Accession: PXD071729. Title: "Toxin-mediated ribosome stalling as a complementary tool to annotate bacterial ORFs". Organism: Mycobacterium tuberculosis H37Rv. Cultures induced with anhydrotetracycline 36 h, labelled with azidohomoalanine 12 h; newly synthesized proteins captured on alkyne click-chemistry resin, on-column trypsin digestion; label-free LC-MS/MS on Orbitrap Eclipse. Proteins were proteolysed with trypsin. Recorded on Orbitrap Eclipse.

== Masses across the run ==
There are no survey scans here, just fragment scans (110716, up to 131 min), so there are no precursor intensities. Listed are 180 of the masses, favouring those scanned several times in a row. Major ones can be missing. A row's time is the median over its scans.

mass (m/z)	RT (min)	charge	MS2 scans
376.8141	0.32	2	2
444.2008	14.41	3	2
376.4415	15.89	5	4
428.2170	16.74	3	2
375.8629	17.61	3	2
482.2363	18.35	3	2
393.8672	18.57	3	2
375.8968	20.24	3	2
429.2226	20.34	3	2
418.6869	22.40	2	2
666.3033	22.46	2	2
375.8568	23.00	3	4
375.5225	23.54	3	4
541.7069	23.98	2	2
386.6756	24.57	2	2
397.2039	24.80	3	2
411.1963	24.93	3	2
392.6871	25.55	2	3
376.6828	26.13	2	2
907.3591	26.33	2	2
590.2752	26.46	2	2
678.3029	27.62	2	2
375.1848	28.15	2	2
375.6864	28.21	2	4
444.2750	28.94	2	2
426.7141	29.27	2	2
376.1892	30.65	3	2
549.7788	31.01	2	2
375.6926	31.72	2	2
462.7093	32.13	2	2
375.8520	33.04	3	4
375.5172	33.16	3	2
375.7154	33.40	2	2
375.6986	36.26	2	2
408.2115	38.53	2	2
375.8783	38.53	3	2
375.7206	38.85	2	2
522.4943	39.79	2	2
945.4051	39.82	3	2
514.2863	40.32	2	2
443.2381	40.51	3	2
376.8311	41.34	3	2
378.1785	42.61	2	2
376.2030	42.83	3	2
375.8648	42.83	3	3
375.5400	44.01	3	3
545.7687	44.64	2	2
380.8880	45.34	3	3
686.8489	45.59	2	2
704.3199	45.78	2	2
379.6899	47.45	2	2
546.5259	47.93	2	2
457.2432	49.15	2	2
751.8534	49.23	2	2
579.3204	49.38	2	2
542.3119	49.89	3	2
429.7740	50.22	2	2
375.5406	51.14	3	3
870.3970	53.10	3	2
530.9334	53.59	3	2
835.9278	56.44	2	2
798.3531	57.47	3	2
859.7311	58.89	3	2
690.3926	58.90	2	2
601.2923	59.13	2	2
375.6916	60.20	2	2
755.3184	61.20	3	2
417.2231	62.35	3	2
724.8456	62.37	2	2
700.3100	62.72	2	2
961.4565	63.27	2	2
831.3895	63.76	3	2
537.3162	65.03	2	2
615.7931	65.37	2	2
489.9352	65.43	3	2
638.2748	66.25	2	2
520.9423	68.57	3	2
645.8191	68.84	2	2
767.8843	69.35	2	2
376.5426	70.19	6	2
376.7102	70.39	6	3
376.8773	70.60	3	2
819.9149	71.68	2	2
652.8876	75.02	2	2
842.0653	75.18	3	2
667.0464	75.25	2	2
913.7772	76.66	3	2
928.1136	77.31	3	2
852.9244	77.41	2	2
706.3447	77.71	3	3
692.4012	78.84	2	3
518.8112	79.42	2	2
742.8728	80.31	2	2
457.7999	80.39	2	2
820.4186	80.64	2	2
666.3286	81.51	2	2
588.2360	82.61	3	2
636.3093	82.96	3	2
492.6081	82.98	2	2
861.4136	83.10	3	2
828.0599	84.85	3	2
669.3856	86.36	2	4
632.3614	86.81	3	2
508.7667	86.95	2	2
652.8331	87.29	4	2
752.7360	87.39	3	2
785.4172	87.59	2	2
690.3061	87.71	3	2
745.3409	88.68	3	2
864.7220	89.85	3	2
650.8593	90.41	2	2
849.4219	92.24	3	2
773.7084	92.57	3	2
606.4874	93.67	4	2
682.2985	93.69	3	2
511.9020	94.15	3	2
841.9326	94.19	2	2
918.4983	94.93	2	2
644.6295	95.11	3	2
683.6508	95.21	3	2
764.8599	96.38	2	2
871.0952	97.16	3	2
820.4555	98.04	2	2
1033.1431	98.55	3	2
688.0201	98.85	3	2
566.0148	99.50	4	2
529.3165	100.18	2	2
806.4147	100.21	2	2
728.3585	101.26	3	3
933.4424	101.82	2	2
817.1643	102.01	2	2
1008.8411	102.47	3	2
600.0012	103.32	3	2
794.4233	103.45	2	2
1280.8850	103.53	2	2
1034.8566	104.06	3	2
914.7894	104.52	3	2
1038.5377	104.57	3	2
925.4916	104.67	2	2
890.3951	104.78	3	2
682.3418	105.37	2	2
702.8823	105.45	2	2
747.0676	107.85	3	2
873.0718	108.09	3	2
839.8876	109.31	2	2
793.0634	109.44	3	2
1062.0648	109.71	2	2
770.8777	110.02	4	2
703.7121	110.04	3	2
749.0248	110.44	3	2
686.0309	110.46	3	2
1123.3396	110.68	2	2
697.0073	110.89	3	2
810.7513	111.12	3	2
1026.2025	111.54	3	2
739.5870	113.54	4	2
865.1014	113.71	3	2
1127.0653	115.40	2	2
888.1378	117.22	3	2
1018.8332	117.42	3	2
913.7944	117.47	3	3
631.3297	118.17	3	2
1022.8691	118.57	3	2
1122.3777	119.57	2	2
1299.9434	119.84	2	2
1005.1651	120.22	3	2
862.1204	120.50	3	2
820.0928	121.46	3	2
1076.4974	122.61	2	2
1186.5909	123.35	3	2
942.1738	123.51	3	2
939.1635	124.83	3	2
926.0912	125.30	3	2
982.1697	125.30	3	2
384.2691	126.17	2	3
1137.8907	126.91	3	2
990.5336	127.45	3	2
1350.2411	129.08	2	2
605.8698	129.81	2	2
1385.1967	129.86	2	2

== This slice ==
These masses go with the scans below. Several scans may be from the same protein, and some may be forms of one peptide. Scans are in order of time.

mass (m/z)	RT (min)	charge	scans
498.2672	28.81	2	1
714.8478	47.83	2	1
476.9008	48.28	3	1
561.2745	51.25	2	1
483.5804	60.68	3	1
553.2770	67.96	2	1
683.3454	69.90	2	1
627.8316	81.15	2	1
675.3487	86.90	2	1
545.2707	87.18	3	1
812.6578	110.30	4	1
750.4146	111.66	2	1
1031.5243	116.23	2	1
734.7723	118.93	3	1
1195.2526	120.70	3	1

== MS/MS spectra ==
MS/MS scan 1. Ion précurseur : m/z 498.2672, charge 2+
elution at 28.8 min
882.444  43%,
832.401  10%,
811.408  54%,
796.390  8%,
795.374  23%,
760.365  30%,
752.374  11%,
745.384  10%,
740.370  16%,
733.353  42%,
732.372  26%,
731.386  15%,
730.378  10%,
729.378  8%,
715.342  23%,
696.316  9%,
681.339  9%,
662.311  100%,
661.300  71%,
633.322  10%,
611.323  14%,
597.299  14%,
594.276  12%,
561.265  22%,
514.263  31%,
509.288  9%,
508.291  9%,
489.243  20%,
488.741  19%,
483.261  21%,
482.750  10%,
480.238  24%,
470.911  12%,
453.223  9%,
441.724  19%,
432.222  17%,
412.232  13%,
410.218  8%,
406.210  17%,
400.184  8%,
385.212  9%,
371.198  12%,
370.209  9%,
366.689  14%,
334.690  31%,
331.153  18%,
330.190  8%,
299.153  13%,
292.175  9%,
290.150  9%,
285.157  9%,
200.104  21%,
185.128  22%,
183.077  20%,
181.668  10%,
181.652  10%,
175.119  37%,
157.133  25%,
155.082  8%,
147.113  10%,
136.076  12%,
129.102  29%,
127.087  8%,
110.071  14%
Annotated peaks:
147.113  y1+ +K
412.232  y4+ +HGA
483.261  y5+ +A
611.323  y6+ +Q
740.370  y7+ +E
811.408  y8+ +A
406.210  y8++
882.444  y9+ +A
441.724  y9++
185.128  b2+ +IA
385.212  b4+ +AE
129.102  y1-H2O+
760.365  b8-H2O+
832.401  b9-NH3+
157.133  a2+
400.184  internal AAEQ
110.071  immonium H
Sequences that fit: {"IAAEQAHGAK": "99%"}

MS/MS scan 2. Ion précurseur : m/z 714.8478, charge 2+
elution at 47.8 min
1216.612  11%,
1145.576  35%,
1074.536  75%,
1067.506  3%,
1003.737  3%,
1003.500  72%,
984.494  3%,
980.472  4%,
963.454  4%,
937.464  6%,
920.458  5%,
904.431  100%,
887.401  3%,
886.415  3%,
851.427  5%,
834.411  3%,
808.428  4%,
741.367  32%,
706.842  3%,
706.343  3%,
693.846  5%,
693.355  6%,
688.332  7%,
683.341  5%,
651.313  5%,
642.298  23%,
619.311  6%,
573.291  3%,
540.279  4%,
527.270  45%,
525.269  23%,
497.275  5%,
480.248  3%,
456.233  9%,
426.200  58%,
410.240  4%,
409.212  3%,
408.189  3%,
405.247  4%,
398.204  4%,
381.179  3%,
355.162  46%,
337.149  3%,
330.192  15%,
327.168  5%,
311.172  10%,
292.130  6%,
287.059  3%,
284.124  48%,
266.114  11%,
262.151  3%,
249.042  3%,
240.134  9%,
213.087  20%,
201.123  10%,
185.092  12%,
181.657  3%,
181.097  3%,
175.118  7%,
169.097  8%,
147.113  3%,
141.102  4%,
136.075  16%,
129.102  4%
Annotated peaks:
175.118  y1+ +R
262.151  y2+ +S
456.233  y4+ +GH
527.270  y5+ +A
642.298  y6+ +D
741.367  y7+ +V
904.431  y8+ +Y
1003.500  y9+ +V
1074.536  y10+ +A
1145.576  y11+ +A
573.291  y11++
1216.612  y12+ +A
213.087  b2+ +DP
284.124  b3+ +A
355.162  b4+ +A
426.200  b5+ +A
525.269  b6+ +V
688.332  b7+ +Y
886.415  y8-H2O+
887.401  y8-NH3+
266.114  b3-H2O+
337.149  b4-H2O+
408.189  b5-H2O+
185.092  a2+
327.168  a4+
398.204  a5+
497.275  a6+
706.343  precursor-NH3++
141.102  internal PA-CO
169.097  internal PA
240.134  internal PAA
311.172  internal PAAA
410.240  internal PAAAV
136.075  immonium Y
706.842  precursor-NH3++ isotope
Sequences that fit: {"DPAAAVYVDAGHSR": "99%"}

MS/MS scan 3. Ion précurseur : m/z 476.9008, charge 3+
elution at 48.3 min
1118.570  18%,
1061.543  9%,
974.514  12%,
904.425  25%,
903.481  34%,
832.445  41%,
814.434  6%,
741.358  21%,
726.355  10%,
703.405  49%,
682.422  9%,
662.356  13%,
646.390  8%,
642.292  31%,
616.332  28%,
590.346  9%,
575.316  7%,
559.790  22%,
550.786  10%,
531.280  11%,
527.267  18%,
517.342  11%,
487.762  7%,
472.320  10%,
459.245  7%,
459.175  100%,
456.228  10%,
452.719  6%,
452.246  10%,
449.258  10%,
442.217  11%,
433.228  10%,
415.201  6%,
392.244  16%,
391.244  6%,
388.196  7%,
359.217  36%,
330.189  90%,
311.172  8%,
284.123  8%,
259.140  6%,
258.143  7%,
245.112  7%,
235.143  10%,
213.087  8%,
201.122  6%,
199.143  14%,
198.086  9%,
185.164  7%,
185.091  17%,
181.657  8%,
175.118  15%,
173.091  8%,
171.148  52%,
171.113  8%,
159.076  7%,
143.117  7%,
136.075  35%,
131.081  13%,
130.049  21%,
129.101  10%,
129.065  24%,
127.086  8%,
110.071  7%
The same neutral mass as scan 2, at another charge and at about the same time. The peaks in common include that scan's b2+, b3+, y1+, y4+, y5+, y6+, y7+ and y8+.
Annotated peaks:
175.118  y1+ +R
456.228  y4+ +GHS
527.267  y5+ +A
642.292  y6+ +D
741.358  y7+ +V
904.425  y8+ +Y
452.719  y8++
213.087  b2+ +DP
284.123  b3+ +A
185.091  a2+
110.071  immonium H
136.075  immonium Y
Sequences that fit: {"DPAAAVYVDAGHSR": "99%"}
Likely also present: VVLGSAAEGETIRK/3 at m/z 477.27, with b2+ 199.143, y4+ 517.342, y5+ 646.390, y6+ 703.405, y7+ 832.445, y8+ 903.481, y11+ 1118.570

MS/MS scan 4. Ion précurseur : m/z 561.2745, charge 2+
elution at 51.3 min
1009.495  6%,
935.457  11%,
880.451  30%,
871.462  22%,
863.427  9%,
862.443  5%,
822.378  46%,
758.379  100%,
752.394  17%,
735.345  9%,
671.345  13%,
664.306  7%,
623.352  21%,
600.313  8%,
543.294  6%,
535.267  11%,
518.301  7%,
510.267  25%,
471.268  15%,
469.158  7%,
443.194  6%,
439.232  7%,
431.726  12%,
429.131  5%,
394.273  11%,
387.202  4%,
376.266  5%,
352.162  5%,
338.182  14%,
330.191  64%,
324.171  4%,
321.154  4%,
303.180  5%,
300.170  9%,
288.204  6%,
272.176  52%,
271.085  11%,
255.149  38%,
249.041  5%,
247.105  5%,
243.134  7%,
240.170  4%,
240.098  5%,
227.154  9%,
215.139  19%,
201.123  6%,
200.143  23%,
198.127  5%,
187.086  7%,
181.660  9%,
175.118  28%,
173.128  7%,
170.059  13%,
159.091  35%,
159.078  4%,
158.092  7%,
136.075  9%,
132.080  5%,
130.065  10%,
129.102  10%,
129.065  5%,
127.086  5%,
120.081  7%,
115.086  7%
Annotated peaks:
175.118  y1+ +R
535.267  y5+
664.306  y6+ +E
735.345  y7+ +A
822.378  y8+ +S
935.457  y9+ +L
300.170  b2+ +WL
387.202  b3+ +S
158.092  y1-NH3+
471.268  y5-CH4SO+
600.313  y6-CH4SO+
671.345  y7-CH4SO+
758.379  y8-CH4SO+
871.462  y9-CH4SO+
272.176  a2+
159.091  immonium W
Sequences that fit: {"WLSAEAM[Oxidation]AAR": "99%"}

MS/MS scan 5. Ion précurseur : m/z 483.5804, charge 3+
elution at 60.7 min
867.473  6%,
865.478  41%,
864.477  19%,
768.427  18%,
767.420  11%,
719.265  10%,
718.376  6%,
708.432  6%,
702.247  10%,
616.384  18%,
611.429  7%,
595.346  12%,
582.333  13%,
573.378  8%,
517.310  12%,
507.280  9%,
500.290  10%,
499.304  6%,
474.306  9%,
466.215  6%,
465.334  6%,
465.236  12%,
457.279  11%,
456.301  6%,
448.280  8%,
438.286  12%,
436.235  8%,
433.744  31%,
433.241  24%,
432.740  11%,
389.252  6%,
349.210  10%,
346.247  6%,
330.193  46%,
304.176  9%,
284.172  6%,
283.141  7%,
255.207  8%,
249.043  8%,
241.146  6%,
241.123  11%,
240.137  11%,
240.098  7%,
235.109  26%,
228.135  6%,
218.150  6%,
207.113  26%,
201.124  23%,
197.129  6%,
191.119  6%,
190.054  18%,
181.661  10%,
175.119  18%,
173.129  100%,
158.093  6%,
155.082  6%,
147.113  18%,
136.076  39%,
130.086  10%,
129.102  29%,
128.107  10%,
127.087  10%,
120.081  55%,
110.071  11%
Annotated peaks: -
Sequences that fit: no reliable match

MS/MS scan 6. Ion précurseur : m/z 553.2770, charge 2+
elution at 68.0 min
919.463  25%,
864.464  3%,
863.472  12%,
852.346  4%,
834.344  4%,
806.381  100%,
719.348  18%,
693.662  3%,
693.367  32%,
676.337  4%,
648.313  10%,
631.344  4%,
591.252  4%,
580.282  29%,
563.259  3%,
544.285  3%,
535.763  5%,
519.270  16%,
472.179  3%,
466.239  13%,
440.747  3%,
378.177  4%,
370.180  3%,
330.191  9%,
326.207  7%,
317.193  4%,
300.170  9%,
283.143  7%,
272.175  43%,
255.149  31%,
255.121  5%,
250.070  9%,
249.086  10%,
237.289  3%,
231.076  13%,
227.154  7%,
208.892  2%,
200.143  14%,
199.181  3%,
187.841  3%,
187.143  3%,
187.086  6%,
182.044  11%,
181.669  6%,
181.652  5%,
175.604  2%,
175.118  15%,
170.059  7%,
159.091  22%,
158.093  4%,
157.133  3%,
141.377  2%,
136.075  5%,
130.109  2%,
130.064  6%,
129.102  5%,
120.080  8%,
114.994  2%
Against scan 4, this peptide measures about 15.99 Da lighter. Shared peaks include scan 4's b2+ and y1+. Shifted by that mass: scan 4's y5+ to 519.270, y6+ to 648.313, y7+ to 719.348, y8+ to 806.381, y9+ to 919.463.
Annotated peaks:
175.118  y1+ +R
317.193  y3+ +AA
519.270  y5+ +AM
648.313  y6+ +E
719.348  y7+ +A
806.381  y8+ +S
919.463  y9+ +L
300.170  b2+ +WL
158.093  y1-NH3+
272.175  a2+
159.091  immonium W
Sequences that fit: {"WLSAEAMAAR": "99%"}

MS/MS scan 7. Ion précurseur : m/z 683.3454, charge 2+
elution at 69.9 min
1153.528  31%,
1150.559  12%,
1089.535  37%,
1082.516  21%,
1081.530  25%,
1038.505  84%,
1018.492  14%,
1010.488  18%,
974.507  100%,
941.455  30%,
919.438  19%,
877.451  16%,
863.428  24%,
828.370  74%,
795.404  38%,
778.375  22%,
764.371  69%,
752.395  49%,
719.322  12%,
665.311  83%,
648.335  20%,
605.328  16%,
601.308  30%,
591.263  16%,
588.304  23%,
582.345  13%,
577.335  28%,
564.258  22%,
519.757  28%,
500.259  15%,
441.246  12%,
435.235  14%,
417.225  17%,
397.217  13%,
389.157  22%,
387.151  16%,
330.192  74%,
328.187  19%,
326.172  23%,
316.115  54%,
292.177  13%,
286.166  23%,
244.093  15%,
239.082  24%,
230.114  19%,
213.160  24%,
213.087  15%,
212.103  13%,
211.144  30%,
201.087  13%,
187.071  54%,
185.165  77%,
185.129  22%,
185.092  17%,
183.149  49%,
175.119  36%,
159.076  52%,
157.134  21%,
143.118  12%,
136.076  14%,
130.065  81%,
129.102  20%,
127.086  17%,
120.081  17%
Annotated peaks:
175.119  y1+ +R
564.258  y5+
665.311  y6+ +T
828.370  y7+ +Y
941.455  y8+ +L
1038.505  y9+ +P
519.757  y9++
1153.528  y10+ +D
213.160  b2+ +VL
328.187  b3+ +D
500.259  y5-CH4SO+
601.308  y6-CH4SO+
764.371  y7-CH4SO+
877.451  y8-CH4SO+
974.507  y9-CH4SO+
1089.535  y10-CH4SO+
185.165  a2+
326.172  internal LDP
136.076  immonium Y
Sequences that fit: {"VLDPLYTAM[Oxidation]GNR": "99%"}

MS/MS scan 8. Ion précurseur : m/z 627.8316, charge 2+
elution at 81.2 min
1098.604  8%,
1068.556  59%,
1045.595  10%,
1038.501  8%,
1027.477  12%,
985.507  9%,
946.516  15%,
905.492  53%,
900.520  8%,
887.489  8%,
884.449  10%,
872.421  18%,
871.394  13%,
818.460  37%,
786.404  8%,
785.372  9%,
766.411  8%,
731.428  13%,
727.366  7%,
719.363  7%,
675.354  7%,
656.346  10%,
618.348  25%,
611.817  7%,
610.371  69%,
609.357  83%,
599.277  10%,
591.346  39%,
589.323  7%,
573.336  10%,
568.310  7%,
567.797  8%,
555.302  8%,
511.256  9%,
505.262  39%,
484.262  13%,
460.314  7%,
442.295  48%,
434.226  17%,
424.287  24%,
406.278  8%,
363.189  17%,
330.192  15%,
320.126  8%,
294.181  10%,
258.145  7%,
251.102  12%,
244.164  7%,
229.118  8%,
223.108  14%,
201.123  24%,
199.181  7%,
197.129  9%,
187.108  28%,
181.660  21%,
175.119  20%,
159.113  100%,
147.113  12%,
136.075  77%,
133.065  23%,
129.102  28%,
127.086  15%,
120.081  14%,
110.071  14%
Annotated peaks:
147.113  y1+ +K
363.189  y3+ +SE
434.226  y4+ +A
505.262  y5+ +A
618.348  y6+ +I
731.428  y7+ +L
818.460  y8+ +S
905.492  y9+ +S
1068.556  y10+ +Y
187.108  b2+ +SV
129.102  y1-H2O+
258.145  y2-H2O+
887.489  y9-H2O+
159.113  a2+
136.075  immonium Y
Sequences that fit: {"SVYSSLIAASEK": "99%"}

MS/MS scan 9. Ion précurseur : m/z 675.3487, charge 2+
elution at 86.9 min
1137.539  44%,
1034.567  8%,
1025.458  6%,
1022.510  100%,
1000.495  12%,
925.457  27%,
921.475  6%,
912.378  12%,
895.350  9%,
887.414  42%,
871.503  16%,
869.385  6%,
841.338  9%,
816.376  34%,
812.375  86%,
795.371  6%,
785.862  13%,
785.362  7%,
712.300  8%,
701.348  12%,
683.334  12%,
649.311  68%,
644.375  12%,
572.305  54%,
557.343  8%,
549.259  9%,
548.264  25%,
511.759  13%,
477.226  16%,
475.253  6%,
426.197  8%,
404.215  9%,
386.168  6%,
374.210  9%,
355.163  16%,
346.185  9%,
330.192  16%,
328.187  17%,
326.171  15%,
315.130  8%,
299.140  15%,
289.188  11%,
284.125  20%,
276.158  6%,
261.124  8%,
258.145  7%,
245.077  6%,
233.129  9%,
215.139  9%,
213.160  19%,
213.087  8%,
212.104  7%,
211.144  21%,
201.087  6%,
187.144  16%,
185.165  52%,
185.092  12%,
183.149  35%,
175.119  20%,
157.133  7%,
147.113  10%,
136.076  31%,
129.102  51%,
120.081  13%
Relative to scan 7, this peptide measures about 15.99 Da lighter. The peaks in common include scan 7's b2+, b3+ and y1+. Shifted by that mass: scan 7's y5+ to 548.264, y6+ to 649.311, y7+ to 812.375, y8+ to 925.457, y9+ to 1022.510.
Annotated peaks:
175.119  y1+ +R
346.185  y3+ +GN
477.226  y4+ +M
548.264  y5+ +A
649.311  y6+ +T
812.375  y7+ +Y
925.457  y8+ +L
1022.510  y9+ +P
511.759  y9++
1137.539  y10+ +D
213.160  b2+ +VL
328.187  b3+ +D
185.165  a2+
183.149  internal PL-CO
185.092  internal DP-CO
211.144  internal PL
213.087  internal DP
326.171  internal LDP
374.210  internal PLY
136.076  immonium Y
Sequences that fit: {"VLDPLYTAMGNR": "99%"}
Likely also present: YYAENAEALLADEPADAAK/3 at m/z 675.65, with y1+ 147.113, y3+ 289.188, y4+ 404.215, y5+ 475.253, y6+ 572.305, y7+ 701.348, b6+ 712.300, y8+ 816.376, b7+ 841.338, y9+ 887.414, b8+ 912.378, y10+ 1000.495, b9+ 1025.458

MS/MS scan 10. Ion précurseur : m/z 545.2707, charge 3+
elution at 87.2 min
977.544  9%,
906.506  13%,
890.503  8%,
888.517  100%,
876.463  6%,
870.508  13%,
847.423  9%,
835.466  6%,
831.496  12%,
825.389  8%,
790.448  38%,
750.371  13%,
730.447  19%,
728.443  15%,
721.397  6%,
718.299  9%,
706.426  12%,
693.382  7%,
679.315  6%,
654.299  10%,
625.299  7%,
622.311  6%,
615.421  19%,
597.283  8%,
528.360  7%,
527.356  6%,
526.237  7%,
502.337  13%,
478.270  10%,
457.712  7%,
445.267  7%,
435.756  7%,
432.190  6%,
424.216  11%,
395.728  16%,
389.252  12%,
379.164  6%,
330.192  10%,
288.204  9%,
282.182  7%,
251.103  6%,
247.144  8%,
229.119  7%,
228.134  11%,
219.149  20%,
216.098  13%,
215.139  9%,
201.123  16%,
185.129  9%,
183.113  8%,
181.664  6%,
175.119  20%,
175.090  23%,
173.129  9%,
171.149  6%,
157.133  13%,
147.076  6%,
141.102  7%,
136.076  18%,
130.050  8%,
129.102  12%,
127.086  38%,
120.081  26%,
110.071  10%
Annotated peaks:
147.076  y1+ +Q
526.237  y5+
825.389  y8+ +DLA
247.144  b2+ +FV
625.299  b5+ +SQY
130.050  y1-NH3+
679.315  b6-NH3+
219.149  a2+
110.071  immonium H
120.081  immonium F
136.076  immonium Y
Sequences that fit: {"FVSQYAIDLAHNAGQ": "90%"}
Likely also present: AMGTDLLTIR/2 at m/z 545.80, with y1+ 175.119, y2+ 288.204, y3+ 389.252, y4+ 502.337, y5+ 615.421, y6+ 730.447, y7+ 831.496, y8+ 888.517

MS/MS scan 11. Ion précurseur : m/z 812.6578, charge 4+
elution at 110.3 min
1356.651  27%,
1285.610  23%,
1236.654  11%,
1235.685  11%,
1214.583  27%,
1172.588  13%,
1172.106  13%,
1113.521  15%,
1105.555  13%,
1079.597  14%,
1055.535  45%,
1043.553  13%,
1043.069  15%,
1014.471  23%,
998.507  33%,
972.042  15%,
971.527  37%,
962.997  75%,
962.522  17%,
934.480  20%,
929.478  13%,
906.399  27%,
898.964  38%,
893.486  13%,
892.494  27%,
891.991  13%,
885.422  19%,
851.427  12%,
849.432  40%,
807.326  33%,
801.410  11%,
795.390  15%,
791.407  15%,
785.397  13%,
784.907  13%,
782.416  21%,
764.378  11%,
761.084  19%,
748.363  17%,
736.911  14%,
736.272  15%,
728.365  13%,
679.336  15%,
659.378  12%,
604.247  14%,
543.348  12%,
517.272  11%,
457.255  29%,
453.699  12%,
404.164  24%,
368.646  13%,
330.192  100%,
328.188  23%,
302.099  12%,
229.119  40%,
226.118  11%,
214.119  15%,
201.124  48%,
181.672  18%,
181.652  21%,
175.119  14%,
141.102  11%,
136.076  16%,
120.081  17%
Annotated peaks:
543.348  y5+
1236.654  y12+
736.911  y14++ +HV
892.494  y17++ +PTI
971.527  y19++ +GT
736.272  b7+
368.646  b7++
807.326  b8+ +A
404.164  b8++
906.399  b9+ +V
453.699  b9++
604.247  b12++ +GED
962.522  y19-H2O++
962.997  y19-NH3++
302.099  internal GED
120.081  immonium F
Sequences that fit: {"SHHAGMDAVGEDVGTPTIHVN[Deamidated]GVAFFGPVLSK": "45%", "SHHAGMDAVGEDVGTPTIHVNGVAFFGPVLSK selected as M+1": "15%", "something else": "40%"}
The extra dalton could be deamidation or an isotope peak.

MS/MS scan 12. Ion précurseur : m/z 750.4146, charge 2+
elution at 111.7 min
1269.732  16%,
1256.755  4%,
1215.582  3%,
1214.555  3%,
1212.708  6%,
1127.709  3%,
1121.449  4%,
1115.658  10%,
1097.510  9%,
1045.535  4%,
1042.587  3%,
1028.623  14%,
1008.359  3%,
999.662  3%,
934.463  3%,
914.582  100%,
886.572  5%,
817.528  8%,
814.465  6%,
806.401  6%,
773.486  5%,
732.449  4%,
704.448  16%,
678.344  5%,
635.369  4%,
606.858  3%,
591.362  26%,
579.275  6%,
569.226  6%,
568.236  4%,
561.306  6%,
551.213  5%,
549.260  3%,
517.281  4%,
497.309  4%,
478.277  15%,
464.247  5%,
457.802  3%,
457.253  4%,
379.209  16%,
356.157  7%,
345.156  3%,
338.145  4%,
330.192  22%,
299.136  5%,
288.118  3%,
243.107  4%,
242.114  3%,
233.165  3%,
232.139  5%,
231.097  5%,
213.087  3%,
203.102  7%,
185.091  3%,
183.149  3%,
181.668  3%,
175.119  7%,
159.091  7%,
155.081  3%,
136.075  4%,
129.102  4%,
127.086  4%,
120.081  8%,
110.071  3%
Annotated peaks:
175.119  y1+ +R
232.139  y2+ +G
379.209  y3+ +F
478.277  y4+ +V
591.362  y5+ +L
704.448  y6+ +I
817.528  y7+ +L
914.582  y8+ +P
1028.623  y9+ +N
1115.658  y10+ +S
1212.708  y11+ +P
606.858  y11++
1269.732  y12+ +G
635.369  y12++
231.097  b2+ +TE
288.118  b3+ +G
213.087  b2-H2O+
568.236  b6-H2O+
569.226  b6-NH3+
203.102  a2+
127.086  internal GP-CO
155.081  internal GP
185.091  internal PS
242.114  internal GPS
299.136  internal PSN
356.157  internal GPSN
120.081  immonium F
Sequences that fit: {"TEGPSNPLILVFGR": "99%"}

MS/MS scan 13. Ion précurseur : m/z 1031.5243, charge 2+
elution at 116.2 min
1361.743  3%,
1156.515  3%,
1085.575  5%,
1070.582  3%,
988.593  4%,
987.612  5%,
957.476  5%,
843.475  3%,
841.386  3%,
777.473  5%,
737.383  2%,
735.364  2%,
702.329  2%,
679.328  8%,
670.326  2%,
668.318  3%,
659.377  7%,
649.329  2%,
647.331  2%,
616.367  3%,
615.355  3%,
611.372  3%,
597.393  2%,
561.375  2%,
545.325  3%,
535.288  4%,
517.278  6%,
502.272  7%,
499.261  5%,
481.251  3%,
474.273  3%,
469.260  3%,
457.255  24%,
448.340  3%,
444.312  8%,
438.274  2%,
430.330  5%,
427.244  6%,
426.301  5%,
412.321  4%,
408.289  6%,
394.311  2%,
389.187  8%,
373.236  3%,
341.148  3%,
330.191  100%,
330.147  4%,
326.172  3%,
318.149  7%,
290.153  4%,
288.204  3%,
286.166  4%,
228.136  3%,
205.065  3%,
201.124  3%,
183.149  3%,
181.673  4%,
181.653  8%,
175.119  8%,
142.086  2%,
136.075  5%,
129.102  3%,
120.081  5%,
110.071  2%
Annotated peaks: -
Sequences that fit: no peptide assigned

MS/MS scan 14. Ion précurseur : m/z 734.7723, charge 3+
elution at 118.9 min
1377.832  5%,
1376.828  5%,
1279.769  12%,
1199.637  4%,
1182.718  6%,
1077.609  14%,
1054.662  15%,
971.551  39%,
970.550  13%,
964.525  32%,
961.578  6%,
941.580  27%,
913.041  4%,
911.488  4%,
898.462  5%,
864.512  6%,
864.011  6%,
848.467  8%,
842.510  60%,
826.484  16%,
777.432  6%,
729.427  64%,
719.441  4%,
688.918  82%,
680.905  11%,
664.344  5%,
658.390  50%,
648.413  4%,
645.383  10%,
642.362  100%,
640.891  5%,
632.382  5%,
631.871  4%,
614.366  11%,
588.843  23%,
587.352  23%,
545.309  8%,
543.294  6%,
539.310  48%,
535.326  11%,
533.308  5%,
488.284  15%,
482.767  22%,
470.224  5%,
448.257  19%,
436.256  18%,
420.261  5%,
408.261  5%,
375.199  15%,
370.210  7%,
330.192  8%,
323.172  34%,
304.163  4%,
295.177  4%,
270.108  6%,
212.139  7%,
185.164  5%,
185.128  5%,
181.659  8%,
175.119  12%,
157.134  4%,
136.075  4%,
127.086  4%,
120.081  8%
Annotated peaks:
175.119  y1+ +R
304.163  y2+ +E
375.199  y3+ +A
488.284  y4+ +L
587.352  y5+ +V
658.390  y6+ +A
729.427  y7+ +A
842.510  y8+ +L
941.580  y9+ +V
1054.662  y10+ +L
1182.718  y11+ +Q
1279.769  y12+ +P
1376.828  y13+ +P
688.918  y13++
864.011  y17++
185.128  b2+ +IA
826.484  b9+
157.134  a2+
323.172  internal PPQ
436.256  internal PPQL
448.257  internal PPPGV
535.326  internal PPQLV
543.294  internal PPPPPG
545.309  internal PPPPGV
648.413  internal PPQLVL
864.512  y17++ isotope
1377.832  y13+ isotope
Sequences that fit: {"IAPPPPPGVPPQLVLAAVLAER": "99%"}

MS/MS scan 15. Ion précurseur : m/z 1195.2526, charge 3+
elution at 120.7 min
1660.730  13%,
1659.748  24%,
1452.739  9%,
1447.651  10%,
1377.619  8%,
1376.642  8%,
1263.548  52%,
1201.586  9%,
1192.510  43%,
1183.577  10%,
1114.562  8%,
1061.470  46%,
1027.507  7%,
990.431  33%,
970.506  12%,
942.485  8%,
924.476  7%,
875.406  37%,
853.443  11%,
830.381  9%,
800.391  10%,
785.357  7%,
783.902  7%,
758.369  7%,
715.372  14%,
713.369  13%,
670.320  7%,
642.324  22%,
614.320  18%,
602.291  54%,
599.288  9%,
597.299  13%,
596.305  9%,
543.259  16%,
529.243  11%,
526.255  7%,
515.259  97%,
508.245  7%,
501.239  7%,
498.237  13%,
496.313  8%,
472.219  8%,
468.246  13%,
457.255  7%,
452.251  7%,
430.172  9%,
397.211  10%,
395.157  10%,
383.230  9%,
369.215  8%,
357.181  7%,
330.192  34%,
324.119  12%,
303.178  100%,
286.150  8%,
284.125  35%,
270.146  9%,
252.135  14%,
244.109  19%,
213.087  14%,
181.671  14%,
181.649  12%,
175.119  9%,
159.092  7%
Annotated peaks:
175.119  y1+ +R
303.178  y2+ +Q
515.259  y4+ +PD
602.291  y5+ +S
715.372  y6+ +L
875.406  y7+ +C[Carbamidomethyl]
990.431  y8+ +D
1061.470  y9+ +A
1192.510  y10+ +M
1263.548  y11+ +A
1376.642  y12+ +L
1447.651  y13+ +A
1659.748  y15+ +PD
830.381  y15++
244.109  b2+ +GW
472.219  b4+ +ID
543.259  b5+ +A
642.324  b6+ +V
713.369  b7+ +A
800.391  b8+ +S
970.506  b10+ +GL
1114.562  b12+ +GS
1201.586  b13+ +S
286.150  y2-NH3+
498.237  y4-NH3+
1183.577  b13-H2O+
213.087  internal PD
252.135  internal PAT-H2O
270.146  internal PAT
284.125  internal PDA
383.230  internal PATI
397.211  internal PDAL
468.246  internal PDALA
496.313  internal PATII
599.288  internal PDALAM
159.092  immonium W
Sequences that fit: {"GWIDAVASGLGSSPATIIVEPDALAMADC[Carbamidomethyl]LSPDQR": "99%"}

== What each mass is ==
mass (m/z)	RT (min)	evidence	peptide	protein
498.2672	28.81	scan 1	IAAEQAHGAK	Rv2466c
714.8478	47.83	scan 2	DPAAAVYVDAGHSR	celA1
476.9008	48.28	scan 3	DPAAAVYVDAGHSR	celA1
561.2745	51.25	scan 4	WLSAEAM[Oxidation]AAR	celA1
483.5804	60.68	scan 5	unlabelled	-
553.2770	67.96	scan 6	WLSAEAMAAR	celA1
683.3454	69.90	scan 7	VLDPLYTAM[Oxidation]GNR	Rv2466c
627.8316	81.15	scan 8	SVYSSLIAASEK	mftD
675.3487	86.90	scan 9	VLDPLYTAMGNR	Rv2466c
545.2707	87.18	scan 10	FVSQYAIDLAHNAGQ	celA1
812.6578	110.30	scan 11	SHHAGMDAVGEDVGTPTIHVN[Deamidated]GVAFFGPVLSK (only a guess)	Rv2466c, if the peptide is right
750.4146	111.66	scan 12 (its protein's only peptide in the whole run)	TEGPSNPLILVFGR	Rv1352 (rests on one peptide)
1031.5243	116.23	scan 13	unlabelled	-
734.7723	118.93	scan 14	IAPPPPPGVPPQLVLAAVLAER	Possible conserved membrane protein (O69663)
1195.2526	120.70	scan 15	GWIDAVASGLGSSPATIIVEPDALAMADC[Carbamidomethyl]LSPDQR	celA1

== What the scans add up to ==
- Scans 1, 7 and 9: 2 peptides of Thioredoxin-like reductase Rv2466c (Rv2466c, O53193). These scans cover residues 76-97 of its 207 residues. Scan 11 may belong here too.
- Scans 2, 3, 4, 6, 10 and 15: 4 peptides of Glucanase (celA1, Q79G13). These scans cover residues 185-219, 236-259 and 366-380 of its 380 residues.